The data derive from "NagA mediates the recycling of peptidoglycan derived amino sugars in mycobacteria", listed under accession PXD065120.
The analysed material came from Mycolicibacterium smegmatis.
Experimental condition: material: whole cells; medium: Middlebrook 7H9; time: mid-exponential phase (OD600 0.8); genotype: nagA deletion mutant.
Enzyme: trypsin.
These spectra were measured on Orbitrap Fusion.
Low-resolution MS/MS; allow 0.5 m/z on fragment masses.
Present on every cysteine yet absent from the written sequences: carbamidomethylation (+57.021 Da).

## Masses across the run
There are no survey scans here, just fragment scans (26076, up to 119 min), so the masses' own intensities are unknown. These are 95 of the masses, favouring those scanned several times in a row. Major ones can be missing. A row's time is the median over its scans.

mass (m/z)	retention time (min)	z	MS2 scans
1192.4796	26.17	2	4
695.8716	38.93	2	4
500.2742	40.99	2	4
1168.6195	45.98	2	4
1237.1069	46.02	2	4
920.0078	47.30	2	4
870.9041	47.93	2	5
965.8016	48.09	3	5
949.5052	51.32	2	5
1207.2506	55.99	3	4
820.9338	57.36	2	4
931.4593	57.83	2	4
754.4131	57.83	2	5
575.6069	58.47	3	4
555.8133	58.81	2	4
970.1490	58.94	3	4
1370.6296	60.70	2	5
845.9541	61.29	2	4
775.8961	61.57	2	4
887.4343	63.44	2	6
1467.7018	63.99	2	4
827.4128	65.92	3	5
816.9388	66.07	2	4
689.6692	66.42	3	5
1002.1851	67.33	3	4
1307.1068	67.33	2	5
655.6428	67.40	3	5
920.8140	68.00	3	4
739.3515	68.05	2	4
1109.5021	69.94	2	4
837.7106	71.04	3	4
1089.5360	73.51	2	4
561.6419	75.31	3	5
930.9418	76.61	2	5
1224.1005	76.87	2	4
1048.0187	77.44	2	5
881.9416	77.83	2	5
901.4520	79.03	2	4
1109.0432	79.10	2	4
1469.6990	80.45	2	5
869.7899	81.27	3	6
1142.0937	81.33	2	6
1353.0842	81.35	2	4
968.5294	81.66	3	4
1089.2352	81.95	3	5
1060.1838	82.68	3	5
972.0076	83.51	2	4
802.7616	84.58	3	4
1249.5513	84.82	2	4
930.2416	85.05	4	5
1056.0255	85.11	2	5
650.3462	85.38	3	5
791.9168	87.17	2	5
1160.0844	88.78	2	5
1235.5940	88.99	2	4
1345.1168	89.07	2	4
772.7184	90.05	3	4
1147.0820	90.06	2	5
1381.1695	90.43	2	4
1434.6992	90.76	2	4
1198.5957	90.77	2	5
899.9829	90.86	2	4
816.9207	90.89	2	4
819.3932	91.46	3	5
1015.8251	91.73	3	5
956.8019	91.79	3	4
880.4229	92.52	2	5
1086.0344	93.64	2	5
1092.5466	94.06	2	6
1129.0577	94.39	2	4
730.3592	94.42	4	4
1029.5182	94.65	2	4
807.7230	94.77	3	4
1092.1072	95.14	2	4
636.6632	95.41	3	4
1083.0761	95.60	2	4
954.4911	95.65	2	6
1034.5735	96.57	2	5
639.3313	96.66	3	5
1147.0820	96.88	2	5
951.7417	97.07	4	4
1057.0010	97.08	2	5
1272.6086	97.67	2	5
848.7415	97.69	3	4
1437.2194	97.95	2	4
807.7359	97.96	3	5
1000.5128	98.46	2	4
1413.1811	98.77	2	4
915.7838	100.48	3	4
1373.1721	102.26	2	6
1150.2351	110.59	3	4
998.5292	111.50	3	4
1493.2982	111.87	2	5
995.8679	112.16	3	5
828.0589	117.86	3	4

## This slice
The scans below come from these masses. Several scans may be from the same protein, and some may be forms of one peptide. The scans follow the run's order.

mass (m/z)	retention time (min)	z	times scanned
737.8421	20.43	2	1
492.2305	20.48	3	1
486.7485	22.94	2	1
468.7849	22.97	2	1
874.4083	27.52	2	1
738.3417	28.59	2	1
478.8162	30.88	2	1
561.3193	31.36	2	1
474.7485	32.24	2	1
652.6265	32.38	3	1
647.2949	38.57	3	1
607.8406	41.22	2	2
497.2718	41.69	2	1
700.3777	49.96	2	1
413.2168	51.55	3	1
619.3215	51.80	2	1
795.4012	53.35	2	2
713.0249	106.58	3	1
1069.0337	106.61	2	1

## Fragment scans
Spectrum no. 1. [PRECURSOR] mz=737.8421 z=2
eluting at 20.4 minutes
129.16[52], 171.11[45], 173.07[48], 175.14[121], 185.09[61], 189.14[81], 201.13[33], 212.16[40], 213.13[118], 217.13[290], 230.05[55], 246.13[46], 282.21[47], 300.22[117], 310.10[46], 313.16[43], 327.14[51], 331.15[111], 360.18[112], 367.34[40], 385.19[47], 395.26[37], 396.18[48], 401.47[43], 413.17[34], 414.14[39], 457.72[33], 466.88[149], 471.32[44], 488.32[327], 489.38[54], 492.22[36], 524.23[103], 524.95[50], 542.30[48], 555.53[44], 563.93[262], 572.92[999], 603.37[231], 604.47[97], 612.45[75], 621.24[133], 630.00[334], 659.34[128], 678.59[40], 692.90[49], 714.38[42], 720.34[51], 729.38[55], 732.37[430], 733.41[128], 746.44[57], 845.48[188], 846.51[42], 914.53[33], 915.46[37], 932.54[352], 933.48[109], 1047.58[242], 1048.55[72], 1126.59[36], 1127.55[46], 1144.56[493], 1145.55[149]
Call: TDNPDSIEDKNAR, almost certain, 99%
From: Multifunctional 2-oxoglutarate metabolism enzyme (kgd, A0R2B1)
Fragment assignments: 572.92: y_10^2, 1144.56: y_10, 732.37: y_6, 932.54: y_8, 630.00: y_11^2, 488.32: y_4, 217.13: b_2, 563.93: y_10-18^2, 1047.58: y_9, 603.37: y_5, 845.48: y_7, 466.88: y_8^2, 1145.55: y_10 isotope, 733.41: y_6 isotope, 175.14: y_1, 360.18: y_3, 331.15: b_3, 933.48: y_8 isotope, 524.23: y_9^2, 604.47: y_5 isotope, 189.14: a_2, 1048.55: y_9 isotope, 489.38: y_4 isotope, 246.13: y_2, 1127.55: y_10-17, 471.32: y_4-17, 313.16: b_3-18, 714.38: y_6-18, 846.51: y_7 isotope, 915.46: y_8-17, 1126.59: y_10-18, 914.53: y_8-18

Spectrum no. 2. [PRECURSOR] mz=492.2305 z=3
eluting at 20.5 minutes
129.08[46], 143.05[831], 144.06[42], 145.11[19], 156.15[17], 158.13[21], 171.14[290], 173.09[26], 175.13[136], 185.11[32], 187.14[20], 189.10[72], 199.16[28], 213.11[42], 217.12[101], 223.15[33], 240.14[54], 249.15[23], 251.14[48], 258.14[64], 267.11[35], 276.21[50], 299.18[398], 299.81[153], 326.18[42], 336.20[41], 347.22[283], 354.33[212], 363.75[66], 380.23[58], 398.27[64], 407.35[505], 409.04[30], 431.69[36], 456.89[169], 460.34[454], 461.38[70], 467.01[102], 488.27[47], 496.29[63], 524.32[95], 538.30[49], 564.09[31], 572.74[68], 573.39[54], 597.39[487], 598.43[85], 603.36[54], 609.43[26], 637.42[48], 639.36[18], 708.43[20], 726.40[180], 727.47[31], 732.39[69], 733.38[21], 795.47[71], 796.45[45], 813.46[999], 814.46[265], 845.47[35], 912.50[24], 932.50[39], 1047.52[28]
Same neutral mass as scan 1, at another charge and at about the same time. Recurring here: scan 1's y_5, y_6, y_7, y_8, y_8^2, y_9, y_9^2 and y_10^2.
Call: TDNPDSIEDKNAR, highly likely, 90%
From: Multifunctional 2-oxoglutarate metabolism enzyme (kgd, A0R2B1)
Fragment assignments: 726.40: b_7-17, 175.13: y_1, 467.01: y_8^2, 217.12: b_2, 524.32: y_9^2, 189.10: a_2, 732.39: y_6, 572.74: y_10^2, 603.36: y_5, 488.27: y_4, 932.50: y_8, 845.47: y_7, 727.47: b_7-17 isotope, 1047.52: y_9, 199.16: b_2-18, 158.13: y_1-17, 733.38: y_6 isotope

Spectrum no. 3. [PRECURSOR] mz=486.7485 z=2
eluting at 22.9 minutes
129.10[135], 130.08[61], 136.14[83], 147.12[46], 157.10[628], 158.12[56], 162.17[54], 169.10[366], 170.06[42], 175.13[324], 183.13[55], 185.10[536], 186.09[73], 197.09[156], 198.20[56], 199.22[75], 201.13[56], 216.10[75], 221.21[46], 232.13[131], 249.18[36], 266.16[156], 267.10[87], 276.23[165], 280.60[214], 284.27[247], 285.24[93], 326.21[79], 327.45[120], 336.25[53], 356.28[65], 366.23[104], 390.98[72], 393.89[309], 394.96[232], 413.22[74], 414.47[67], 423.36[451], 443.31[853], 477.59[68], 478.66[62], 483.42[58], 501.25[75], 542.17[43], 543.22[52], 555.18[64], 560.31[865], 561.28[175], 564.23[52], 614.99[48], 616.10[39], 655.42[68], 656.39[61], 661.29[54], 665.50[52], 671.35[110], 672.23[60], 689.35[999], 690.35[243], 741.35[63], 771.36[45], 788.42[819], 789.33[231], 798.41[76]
Call: SPVEHFTR, almost certain, 99%
From: Short-chain dehydrogenase/reductase SDR (MSMEI_4230, I7GBW4)
Fragment assignments: 689.35: y_5, 560.31: y_4, 443.31: y_7^2, 788.42: y_6, 157.10: a_2, 185.10: b_2, 423.36: y_3, 175.13: y_1, 284.27: b_3, 690.35: y_5 isotope, 789.33: y_6 isotope, 280.60: y_4^2, 561.28: y_4 isotope, 276.23: y_2, 266.16: b_3-18, 671.35: y_5-18, 798.41: b_7, 413.22: b_4, 771.36: y_6-17

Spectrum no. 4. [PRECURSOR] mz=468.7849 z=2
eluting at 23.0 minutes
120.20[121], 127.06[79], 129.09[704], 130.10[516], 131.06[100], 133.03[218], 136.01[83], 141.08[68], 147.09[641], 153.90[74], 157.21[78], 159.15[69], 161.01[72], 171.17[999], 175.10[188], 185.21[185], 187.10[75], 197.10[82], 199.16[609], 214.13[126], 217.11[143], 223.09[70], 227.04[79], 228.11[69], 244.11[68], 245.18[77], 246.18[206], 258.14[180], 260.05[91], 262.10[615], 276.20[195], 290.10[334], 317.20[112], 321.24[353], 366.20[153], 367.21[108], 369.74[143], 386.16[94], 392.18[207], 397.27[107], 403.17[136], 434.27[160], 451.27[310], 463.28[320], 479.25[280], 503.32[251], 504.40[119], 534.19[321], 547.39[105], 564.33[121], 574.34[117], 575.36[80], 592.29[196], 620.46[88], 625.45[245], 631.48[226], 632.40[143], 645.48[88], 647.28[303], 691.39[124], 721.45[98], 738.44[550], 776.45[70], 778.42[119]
Call: VVINNHLK, almost certain, 99%
From: Multifunctional 2-oxoglutarate metabolism enzyme (kgd, A0R2B1)
Fragment assignments: 171.17: a_2, 129.09: y_1-18, 147.09: y_1, 199.16: b_2, 738.44: y_6, 625.45: y_5, 369.74: y_6^2, 397.27: y_3, 721.45: y_6-17, 260.05: y_2

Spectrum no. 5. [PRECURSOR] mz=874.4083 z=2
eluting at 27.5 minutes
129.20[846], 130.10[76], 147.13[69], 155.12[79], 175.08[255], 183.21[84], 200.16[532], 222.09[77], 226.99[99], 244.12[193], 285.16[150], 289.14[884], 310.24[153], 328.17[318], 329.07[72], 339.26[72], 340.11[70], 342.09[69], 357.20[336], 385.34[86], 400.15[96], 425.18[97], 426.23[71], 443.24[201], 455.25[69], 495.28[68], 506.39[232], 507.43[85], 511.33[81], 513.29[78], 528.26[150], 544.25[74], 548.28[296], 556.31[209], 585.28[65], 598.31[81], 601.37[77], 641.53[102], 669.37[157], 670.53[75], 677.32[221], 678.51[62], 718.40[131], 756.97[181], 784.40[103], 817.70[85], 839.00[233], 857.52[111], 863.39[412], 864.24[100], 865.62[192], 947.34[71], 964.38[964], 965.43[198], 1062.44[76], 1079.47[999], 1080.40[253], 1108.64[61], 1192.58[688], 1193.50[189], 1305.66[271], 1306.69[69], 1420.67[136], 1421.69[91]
Call: AKQDLLDTGEEGSDNR, almost certain, 99%
From: Multifunctional 2-oxoglutarate metabolism enzyme (kgd, A0R2B1)
Fragment assignments: 1079.47: y_10, 964.38: y_9, 289.14: y_2, 1192.58: y_11, 200.16: b_2, 863.39: y_8, 328.17: b_3, 548.28: y_5, 1305.66: y_12, 175.08: y_1, 1080.40: y_10 isotope, 839.00: y_15^2, 677.32: y_6, 556.31: b_5, 443.24: b_4, 965.43: y_9 isotope, 865.62: precursor-18^2, 1193.50: y_11 isotope, 669.37: b_6, 310.24: b_3-18, 528.26: a_5, 1420.67: y_13, 857.52: a_8, 784.40: b_7, 864.24: y_8 isotope, 425.18: b_4-18, 1421.69: y_13 isotope, 183.21: b_2-17, 1062.44: y_10-17, 670.53: b_6 isotope, 947.34: y_9-17, 1306.69: y_12 isotope, 678.51: y_6 isotope

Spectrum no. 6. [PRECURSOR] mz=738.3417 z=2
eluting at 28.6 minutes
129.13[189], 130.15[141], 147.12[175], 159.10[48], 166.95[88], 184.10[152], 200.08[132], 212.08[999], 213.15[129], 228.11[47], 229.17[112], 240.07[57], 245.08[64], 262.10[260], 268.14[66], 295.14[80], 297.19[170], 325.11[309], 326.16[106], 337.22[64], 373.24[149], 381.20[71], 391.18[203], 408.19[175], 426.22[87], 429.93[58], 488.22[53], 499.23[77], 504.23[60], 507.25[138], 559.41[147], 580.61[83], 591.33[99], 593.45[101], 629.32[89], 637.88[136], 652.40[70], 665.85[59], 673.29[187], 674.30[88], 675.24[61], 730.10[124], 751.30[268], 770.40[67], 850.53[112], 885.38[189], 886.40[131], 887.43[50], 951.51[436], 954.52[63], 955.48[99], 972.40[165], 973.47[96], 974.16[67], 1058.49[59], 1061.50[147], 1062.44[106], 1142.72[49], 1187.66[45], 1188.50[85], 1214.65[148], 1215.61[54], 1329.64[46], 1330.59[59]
Call: WRTDNPDSIEDK, almost certain, 99%
From: Multifunctional 2-oxoglutarate metabolism enzyme (kgd, A0R2B1)
Fragment assignments: 325.11: b_2-18, 262.10: y_2, 391.18: y_3, 129.13: y_1-18, 885.38: b_7, 673.29: b_5, 147.12: y_1, 972.40: b_8, 373.24: y_3-18, 1214.65: b_10, 886.40: b_7 isotope, 955.48: b_8-17, 591.33: y_5, 973.47: b_8 isotope, 674.30: b_5 isotope, 426.22: b_3-18, 770.40: b_6, 245.08: y_2-17, 954.52: b_8-18, 504.23: y_4, 1215.61: b_10 isotope, 1329.64: b_11

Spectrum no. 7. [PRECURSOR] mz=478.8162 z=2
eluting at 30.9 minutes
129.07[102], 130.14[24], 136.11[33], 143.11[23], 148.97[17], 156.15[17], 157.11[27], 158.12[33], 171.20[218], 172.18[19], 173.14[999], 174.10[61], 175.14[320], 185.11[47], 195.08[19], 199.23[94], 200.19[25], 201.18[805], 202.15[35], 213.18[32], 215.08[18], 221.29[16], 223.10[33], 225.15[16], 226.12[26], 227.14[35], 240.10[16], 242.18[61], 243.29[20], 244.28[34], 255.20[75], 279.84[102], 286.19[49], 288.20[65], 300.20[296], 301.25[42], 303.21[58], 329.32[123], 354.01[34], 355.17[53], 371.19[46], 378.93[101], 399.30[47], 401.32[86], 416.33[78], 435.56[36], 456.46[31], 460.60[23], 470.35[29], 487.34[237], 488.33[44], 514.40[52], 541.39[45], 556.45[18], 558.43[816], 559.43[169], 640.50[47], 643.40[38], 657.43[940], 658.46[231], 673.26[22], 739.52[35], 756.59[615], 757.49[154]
Call: SLVVAAIKR, almost certain, 99%
From: Multifunctional 2-oxoglutarate metabolism enzyme (kgd, A0R2B1)
Fragment assignments: 173.14: a_2, 657.43: y_6, 558.43: y_5, 201.18: b_2, 756.59: y_7, 175.14: y_1, 300.20: b_3, 487.34: y_4, 658.46: y_6 isotope, 559.43: y_5 isotope, 757.49: y_7 isotope, 329.32: y_6^2, 279.84: y_5^2, 378.93: y_7^2, 416.33: y_3, 303.21: y_2, 286.19: y_2-17, 640.50: y_6-17, 488.33: y_4 isotope, 739.52: y_7-17, 158.12: y_1-17, 157.11: y_1-18

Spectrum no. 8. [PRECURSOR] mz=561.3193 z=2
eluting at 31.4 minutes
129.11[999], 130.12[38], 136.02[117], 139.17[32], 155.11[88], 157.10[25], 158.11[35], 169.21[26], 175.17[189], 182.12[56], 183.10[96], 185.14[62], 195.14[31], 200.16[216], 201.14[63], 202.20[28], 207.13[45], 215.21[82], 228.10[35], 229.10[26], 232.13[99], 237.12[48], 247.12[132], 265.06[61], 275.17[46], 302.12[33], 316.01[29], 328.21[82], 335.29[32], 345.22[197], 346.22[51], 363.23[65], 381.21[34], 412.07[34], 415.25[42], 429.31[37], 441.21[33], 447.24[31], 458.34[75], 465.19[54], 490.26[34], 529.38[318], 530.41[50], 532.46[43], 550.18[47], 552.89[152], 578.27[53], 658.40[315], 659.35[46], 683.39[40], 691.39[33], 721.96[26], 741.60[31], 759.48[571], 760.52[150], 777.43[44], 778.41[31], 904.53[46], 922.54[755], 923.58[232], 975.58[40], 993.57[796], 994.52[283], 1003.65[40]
Call: KAYTEALIGR, almost certain, 99%
From: Multifunctional 2-oxoglutarate metabolism enzyme (kgd, A0R2B1)
Fragment assignments: 993.57: y_9, 922.54: y_8, 759.48: y_7, 529.38: y_5, 658.40: y_6, 994.52: y_9 isotope, 923.58: y_8 isotope, 200.16: b_2, 345.22: y_3 or b_3-18, 175.17: y_1, 760.52: y_7 isotope, 136.02: Imm-Y, 232.13: y_2, 183.10: b_2-17, 328.21: y_3-17, 215.21: y_2-17, 458.34: y_4, 363.23: b_3, 182.12: b_2-18, 530.41: y_5 isotope, 904.53: y_8-18, 659.35: y_6 isotope, 777.43: b_7, 975.58: y_9-18, 158.11: y_1-17, 441.21: y_4-17, 335.29: a_3, 447.24: b_4-17, 157.10: y_1-18

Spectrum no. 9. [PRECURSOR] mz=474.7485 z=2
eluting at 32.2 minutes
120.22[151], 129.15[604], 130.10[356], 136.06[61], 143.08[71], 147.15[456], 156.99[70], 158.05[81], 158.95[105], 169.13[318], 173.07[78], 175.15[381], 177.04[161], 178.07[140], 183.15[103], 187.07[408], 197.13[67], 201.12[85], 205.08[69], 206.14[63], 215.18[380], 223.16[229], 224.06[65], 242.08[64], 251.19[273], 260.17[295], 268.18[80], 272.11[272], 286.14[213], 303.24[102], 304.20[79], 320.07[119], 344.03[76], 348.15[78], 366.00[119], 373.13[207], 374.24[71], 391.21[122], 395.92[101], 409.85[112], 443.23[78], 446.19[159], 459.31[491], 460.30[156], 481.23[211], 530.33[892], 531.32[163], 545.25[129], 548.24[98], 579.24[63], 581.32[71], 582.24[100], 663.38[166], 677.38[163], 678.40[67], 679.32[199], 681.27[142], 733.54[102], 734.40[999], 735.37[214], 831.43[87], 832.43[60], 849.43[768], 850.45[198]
Call: VDGFAGVQR, almost certain, 99%
From: Multifunctional 2-oxoglutarate metabolism enzyme (kgd, A0R2B1)
Fragment assignments: 734.40: y_7, 530.33: y_5, 849.43: y_8, 459.31: y_4, 187.07: a_2, 175.15: y_1, 215.18: b_2, 272.11: b_3, 735.37: y_7 isotope, 286.14: y_2-17, 850.45: y_8 isotope, 531.32: y_5 isotope, 677.38: y_6, 460.30: y_4 isotope, 120.22: Imm-F, 391.21: a_4, 303.24: y_2, 831.43: y_8-18, 678.40: y_6 isotope, 197.13: b_2-18

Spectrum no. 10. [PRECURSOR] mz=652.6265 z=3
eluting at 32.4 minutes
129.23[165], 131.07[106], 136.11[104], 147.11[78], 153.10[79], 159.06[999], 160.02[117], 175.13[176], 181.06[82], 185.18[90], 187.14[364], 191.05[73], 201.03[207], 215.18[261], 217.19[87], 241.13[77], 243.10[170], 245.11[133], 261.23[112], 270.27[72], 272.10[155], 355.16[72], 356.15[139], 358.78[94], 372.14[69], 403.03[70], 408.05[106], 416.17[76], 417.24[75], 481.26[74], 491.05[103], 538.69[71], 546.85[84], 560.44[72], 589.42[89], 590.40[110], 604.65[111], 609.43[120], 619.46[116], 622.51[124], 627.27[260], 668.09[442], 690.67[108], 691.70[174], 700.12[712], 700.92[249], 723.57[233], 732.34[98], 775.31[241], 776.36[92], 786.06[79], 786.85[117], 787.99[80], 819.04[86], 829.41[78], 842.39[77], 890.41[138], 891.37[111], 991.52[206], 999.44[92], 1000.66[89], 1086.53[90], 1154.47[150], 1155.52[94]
Call: SVLEEPM(ox)YTDGEGDRNK, almost certain, 99%
From: Multifunctional 2-oxoglutarate metabolism enzyme (kgd, A0R2B1)
Fragment assignments: 159.06: a_2, 700.12: y_12^2, 187.14: b_2, 775.31: y_7, 991.52: y_9, 1154.47: y_10, 890.41: y_8, 261.23: y_2, 131.07: y_2^2, 136.11: Imm-Y, 1155.52: y_10 isotope, 776.36: y_7 isotope, 589.42: y_5, 147.11: y_1

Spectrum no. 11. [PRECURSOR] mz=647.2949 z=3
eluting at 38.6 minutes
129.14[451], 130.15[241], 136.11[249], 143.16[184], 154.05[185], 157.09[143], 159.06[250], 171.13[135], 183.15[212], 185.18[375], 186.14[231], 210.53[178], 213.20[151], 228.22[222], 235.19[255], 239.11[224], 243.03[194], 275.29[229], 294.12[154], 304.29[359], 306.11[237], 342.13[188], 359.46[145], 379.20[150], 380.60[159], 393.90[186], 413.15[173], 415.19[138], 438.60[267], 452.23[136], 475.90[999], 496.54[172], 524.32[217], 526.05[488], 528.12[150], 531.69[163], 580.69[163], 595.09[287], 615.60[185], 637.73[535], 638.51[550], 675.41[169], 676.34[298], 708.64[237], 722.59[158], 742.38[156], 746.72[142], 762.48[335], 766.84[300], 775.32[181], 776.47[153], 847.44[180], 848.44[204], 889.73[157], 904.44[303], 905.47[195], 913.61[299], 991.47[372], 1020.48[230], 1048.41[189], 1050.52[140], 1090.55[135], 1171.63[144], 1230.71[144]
Call: SVLEEPMYTDGEGDRNK, highly likely, 90%
From: Multifunctional 2-oxoglutarate metabolism enzyme (kgd, A0R2B1)
Fragment assignments: 526.05: b_9^2, 129.14: y_1-18, 991.47: y_9, 762.48: b_14^2, 676.34: b_12^2, 159.06: a_2, 136.11: Imm-Y, 775.32: y_7, 496.54: y_9^2, 1050.52: b_9

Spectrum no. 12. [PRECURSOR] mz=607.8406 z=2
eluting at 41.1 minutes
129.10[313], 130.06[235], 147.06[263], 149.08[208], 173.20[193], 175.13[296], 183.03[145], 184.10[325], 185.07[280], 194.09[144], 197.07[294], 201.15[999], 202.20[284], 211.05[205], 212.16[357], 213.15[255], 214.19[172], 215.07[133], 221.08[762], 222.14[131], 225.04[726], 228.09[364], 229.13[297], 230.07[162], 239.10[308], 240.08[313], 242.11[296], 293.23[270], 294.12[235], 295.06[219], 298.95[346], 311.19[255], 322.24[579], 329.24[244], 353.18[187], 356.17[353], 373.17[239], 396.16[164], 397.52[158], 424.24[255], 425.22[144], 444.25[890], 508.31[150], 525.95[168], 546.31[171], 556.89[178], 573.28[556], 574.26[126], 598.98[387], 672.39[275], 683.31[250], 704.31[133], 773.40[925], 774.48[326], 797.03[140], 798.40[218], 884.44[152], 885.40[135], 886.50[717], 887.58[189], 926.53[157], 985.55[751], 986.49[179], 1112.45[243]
Call: QTVLTVEAPTR, almost certain, 99%
From: Nicotinate-nucleotide pyrophosphorylase [carboxylating] (nadC, A0QX77)
Fragment assignments: 773.40: y_7, 444.25: y_4, 985.55: y_9, 886.50: y_8, 573.28: y_5, 598.98: precursor-18^2, 212.16: b_2-18, 356.17: y_3-17, 774.48: y_7 isotope, 175.13: y_1, 672.39: y_6, 311.19: b_3-18, 424.24: b_4-18, 329.24: b_3, 373.17: y_3, 887.58: y_8 isotope, 986.49: y_9 isotope, 230.07: b_2, 574.26: y_5 isotope

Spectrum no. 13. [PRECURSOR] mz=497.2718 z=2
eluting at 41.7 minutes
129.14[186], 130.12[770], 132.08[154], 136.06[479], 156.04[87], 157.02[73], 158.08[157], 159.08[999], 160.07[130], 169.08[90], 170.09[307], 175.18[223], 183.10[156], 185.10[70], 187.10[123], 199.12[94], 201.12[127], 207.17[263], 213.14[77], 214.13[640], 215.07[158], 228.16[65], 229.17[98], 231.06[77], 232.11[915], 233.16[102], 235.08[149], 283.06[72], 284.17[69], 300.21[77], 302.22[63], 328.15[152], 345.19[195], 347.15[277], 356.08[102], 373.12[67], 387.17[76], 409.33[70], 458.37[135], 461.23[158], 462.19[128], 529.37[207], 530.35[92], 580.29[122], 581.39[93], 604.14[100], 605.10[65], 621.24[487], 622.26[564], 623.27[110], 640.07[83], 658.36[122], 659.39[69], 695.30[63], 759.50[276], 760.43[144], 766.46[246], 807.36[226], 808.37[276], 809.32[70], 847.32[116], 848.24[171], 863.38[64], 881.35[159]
Against scan 8, this peptide measures about 128.10 Da lighter. The peaks in common include scan 8's y_1, y_2, y_4, y_5, y_6 and y_7. Shifted by that mass: scan 8's b_3 to 235.08 (b_2 here).
Call: AYTEALIGR, almost certain, 99%
From: Multifunctional 2-oxoglutarate metabolism enzyme (kgd, A0R2B1)
Fragment assignments: 232.11: y_2, 214.13: y_2-18, 136.06: Imm-Y, 759.50: y_7, 207.17: a_2, 175.18: y_1, 529.37: y_5, 345.19: y_3, 158.08: y_1-17, 235.08: b_2, 760.43: y_7 isotope, 458.37: y_4, 658.36: y_6, 530.35: y_5 isotope, 659.39: y_6 isotope

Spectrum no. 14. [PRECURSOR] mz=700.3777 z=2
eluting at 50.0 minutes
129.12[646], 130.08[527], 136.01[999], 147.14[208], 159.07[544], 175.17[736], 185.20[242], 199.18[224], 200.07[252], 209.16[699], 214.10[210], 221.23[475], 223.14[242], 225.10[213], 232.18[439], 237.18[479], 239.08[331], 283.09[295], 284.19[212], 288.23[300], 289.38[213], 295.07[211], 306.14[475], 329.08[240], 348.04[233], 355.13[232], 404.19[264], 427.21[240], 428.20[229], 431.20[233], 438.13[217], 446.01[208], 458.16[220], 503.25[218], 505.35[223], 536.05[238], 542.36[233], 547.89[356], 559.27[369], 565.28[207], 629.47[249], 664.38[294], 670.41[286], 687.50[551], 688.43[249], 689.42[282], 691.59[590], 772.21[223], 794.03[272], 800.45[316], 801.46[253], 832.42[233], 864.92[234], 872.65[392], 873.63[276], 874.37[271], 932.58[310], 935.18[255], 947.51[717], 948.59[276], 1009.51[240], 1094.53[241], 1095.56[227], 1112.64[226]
Call: AAYFFLQQAGKR, almost certain, 99%
From: Short-chain dehydrogenase/reductase SDR (MSMEI_4230, I7GBW4)
Fragment assignments: 136.01: Imm-Y, 175.17: y_1, 947.51: y_8, 691.59: precursor-18^2, 687.50: y_6, 306.14: b_3, 559.27: y_5, 547.89: y_9^2, 800.45: y_7, 948.59: y_8 isotope, 629.47: y_10^2, 688.43: y_6 isotope, 1094.53: y_9, 431.20: y_4

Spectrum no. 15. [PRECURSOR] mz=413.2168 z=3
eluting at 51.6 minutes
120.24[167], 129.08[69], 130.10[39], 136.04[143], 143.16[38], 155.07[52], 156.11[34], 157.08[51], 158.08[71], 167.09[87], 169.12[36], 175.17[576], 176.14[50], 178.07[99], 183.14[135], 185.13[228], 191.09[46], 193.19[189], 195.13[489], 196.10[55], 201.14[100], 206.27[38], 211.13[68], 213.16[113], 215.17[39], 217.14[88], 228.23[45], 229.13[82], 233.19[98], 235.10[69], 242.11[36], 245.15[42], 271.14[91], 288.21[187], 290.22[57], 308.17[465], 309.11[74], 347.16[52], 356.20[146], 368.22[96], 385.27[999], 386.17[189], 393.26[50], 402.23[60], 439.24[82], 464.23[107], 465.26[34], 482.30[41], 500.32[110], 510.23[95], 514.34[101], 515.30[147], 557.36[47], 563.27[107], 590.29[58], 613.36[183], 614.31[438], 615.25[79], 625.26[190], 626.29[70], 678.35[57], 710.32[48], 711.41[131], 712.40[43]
Call: GHLMADIDPLR, almost certain, 99%
From: Multifunctional 2-oxoglutarate metabolism enzyme (kgd, A0R2B1)
Fragment assignments: 385.27: y_3, 175.17: y_1, 195.13: b_2, 308.17: b_3, 625.26: b_6, 386.17: y_3 isotope, 193.19: y_3^2, 288.21: y_2, 613.36: y_5, 711.41: y_6-17, 500.32: y_4, 368.22: y_3-17, 510.23: b_5, 271.14: y_2-17, 167.09: a_2, 439.24: b_4, 158.08: y_1-17, 626.29: b_6 isotope, 290.22: b_3-18, 157.08: y_1-18, 712.40: y_6-17 isotope

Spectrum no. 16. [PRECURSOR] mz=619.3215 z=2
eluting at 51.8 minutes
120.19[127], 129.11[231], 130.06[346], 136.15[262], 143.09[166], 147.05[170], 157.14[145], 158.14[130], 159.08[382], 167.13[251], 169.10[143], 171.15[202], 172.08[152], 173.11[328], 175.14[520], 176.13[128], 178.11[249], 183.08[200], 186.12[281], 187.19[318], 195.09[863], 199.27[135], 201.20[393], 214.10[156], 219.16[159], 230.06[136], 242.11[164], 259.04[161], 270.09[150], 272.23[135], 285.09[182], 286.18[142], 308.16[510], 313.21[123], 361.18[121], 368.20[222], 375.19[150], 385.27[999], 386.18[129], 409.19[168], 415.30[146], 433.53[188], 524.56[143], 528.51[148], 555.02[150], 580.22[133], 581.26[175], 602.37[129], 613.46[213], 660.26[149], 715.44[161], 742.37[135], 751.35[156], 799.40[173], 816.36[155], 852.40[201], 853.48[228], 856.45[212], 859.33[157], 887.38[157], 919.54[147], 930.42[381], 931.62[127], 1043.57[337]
Same neutral mass as scan 15, in a different charge state and at about the same time. The peaks in common include scan 15's b_2, b_3, y_1, y_3 and y_5.
Call: GHLMADIDPLR, almost certain, 99%
From: Multifunctional 2-oxoglutarate metabolism enzyme (kgd, A0R2B1)
Fragment assignments: 385.27: y_3, 195.09: b_2, 175.14: y_1, 308.16: b_3, 930.42: y_8, 1043.57: y_9, 167.13: a_2, 853.48: b_8, 368.20: y_3-17, 613.46: y_5, 799.40: y_7, 157.14: y_1-18, 386.18: y_3 isotope, 931.62: y_8 isotope

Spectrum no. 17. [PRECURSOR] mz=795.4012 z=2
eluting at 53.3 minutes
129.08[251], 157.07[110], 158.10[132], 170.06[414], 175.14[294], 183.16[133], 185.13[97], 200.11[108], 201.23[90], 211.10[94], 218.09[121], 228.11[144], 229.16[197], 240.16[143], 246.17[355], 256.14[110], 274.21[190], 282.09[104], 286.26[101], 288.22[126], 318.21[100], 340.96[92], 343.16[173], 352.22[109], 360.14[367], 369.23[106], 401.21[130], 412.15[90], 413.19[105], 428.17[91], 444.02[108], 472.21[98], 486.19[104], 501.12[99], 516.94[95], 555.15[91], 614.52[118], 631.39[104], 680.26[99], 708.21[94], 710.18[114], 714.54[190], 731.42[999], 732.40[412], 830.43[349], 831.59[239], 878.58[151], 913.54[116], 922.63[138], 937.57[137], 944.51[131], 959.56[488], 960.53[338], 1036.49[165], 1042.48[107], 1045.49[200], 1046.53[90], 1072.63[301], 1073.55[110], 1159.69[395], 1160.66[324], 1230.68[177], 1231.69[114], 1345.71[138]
Call: NMNASLEVPTATSVR, almost certain, 99%
From: Multifunctional 2-oxoglutarate metabolism enzyme (kgd, A0R2B1)
Fragment assignments: 731.42: y_7, 959.56: y_9, 732.40: y_7 isotope, 1159.69: y_11, 360.14: b_3, 246.17: b_2, 830.43: y_8, 960.53: y_9 isotope, 1160.66: y_11 isotope, 1072.63: y_10, 175.14: y_1, 831.59: y_8 isotope, 229.16: b_2-17, 274.21: y_2, 1230.68: y_12, 343.16: b_3-17, 228.11: b_2-18, 158.10: y_1-17, 218.09: a_2, 1231.69: y_12 isotope, 256.14: y_2-18, 157.07: y_1-18, 1073.55: y_10 isotope, 413.19: b_4-18, 631.39: b_6, 501.12: b_5-17

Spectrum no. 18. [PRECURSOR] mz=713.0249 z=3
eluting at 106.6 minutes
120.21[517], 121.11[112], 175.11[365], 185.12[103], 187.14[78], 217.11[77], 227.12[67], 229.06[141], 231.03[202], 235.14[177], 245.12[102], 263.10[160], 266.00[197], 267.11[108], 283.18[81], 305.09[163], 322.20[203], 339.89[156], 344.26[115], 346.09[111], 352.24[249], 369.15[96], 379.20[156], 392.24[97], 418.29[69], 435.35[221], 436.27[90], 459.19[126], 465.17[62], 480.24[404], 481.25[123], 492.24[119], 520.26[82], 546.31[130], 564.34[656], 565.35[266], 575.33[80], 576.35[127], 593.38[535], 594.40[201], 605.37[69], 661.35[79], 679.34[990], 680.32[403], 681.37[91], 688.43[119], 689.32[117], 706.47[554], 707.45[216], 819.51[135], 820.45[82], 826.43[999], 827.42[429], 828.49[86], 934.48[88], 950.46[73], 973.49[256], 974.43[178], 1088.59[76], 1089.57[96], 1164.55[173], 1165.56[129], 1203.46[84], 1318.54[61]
Call: TIHQLLLDDDFFDEIFR, almost certain, 99%
From: Multifunctional 2-oxoglutarate metabolism enzyme (kgd, A0R2B1)
Fragment assignments: 826.43: y_6, 679.34: y_5, 564.34: y_4, 706.47: b_6, 593.38: b_5, 120.21: Imm-F, 827.42: y_6 isotope, 480.24: b_4, 680.32: y_5 isotope, 175.11: y_1, 565.35: y_4 isotope, 973.49: y_7, 352.24: b_3, 435.35: y_3, 707.45: b_6 isotope, 322.20: y_2, 594.40: b_5 isotope, 974.43: y_7 isotope, 1164.55: b_10, 305.09: y_2-17, 819.51: b_7, 546.31: y_4-18, 1165.56: b_10 isotope, 576.35: b_5-17, 481.25: b_4 isotope, 688.43: b_6-18, 436.27: y_3 isotope, 934.48: b_8, 1203.46: y_9, 820.45: b_7 isotope, 575.33: b_5-18, 661.35: y_5-18, 187.14: a_2, 1088.59: y_8, 418.29: y_3-17, 1318.54: y_10

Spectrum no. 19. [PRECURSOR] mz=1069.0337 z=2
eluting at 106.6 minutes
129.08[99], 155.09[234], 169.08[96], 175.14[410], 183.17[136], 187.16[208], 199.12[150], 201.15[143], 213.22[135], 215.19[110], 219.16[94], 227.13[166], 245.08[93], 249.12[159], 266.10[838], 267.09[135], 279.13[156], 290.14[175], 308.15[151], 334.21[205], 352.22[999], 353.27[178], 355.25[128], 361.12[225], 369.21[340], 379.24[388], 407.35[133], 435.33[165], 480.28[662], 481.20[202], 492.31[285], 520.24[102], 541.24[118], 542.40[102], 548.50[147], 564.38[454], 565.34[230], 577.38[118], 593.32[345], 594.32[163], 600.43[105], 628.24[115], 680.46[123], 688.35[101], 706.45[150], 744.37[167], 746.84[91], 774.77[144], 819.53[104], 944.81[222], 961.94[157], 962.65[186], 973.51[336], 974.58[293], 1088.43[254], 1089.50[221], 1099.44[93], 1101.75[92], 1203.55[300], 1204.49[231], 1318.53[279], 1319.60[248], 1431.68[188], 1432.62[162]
Same neutral mass as scan 18, at another charge and at about the same time. Recurring here: scan 18's b_7, y_1, y_3, y_4, y_7, y_8, y_9 and y_10.
Call: TIHQLLLDDDFFDEIFR, almost certain, 99%
From: Multifunctional 2-oxoglutarate metabolism enzyme (kgd, A0R2B1)
Fragment assignments: 352.22: b_3, 480.28: b_4, 564.38: y_4, 175.14: y_1, 593.32: b_5, 973.51: y_7, 1203.55: y_9, 1318.53: y_10, 1088.43: y_8, 1319.60: y_10 isotope, 1204.49: y_9 isotope, 1089.50: y_8 isotope, 187.16: a_2, 334.21: b_3-18, 481.20: b_4 isotope, 1431.68: y_11, 353.27: b_3 isotope, 435.33: y_3, 594.32: b_5 isotope, 1432.62: y_11 isotope, 961.94: y_15^2, 706.45: b_6, 215.19: b_2, 819.53: b_7, 688.35: b_6-18

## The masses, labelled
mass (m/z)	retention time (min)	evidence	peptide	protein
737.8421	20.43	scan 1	TDNPDSIEDKNAR	kgd
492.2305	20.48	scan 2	TDNPDSIEDKNAR	kgd
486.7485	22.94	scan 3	SPVEHFTR	Short-chain dehydrogenase/reductase SDR (I7GBW4)
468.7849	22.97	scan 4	VVINNHLK	kgd
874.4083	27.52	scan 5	AKQDLLDTGEEGSDNR	kgd
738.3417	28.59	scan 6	WRTDNPDSIEDK	kgd
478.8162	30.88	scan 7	SLVVAAIKR	kgd
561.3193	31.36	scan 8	KAYTEALIGR	kgd
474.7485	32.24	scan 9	VDGFAGVQR	kgd
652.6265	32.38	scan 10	SVLEEPM(ox)YTDGEGDRNK	kgd
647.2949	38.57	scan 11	SVLEEPMYTDGEGDRNK	kgd
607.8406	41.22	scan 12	QTVLTVEAPTR	nadC
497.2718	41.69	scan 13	AYTEALIGR	kgd
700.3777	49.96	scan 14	AAYFFLQQAGKR	Short-chain dehydrogenase/reductase SDR (I7GBW4)
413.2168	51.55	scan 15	GHLMADIDPLR	kgd
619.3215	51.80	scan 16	GHLMADIDPLR	kgd
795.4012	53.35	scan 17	NMNASLEVPTATSVR	kgd
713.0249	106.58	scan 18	TIHQLLLDDDFFDEIFR	kgd
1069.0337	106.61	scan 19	TIHQLLLDDDFFDEIFR	kgd

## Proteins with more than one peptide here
- Scans 1, 2, 4, 5, 6, 7, 8, 9, 10, 11, 13, 15, 16, 17, 18 and 19: 12 peptides of Multifunctional 2-oxoglutarate metabolism enzyme (kgd, A0R2B1). These scans cover residues 115-129, 141-148, 210-218, 328-344, 355-369, 381-391, 421-429, 619-634, 772-781 and 1092-1108 of its 1227 residues.
- Scans 3 and 14: 2 peptides of Short-chain dehydrogenase/reductase SDR (MSMEI_4230, I7GBW4). These scans cover residues 120-131 and 161-168 of its 249 residues.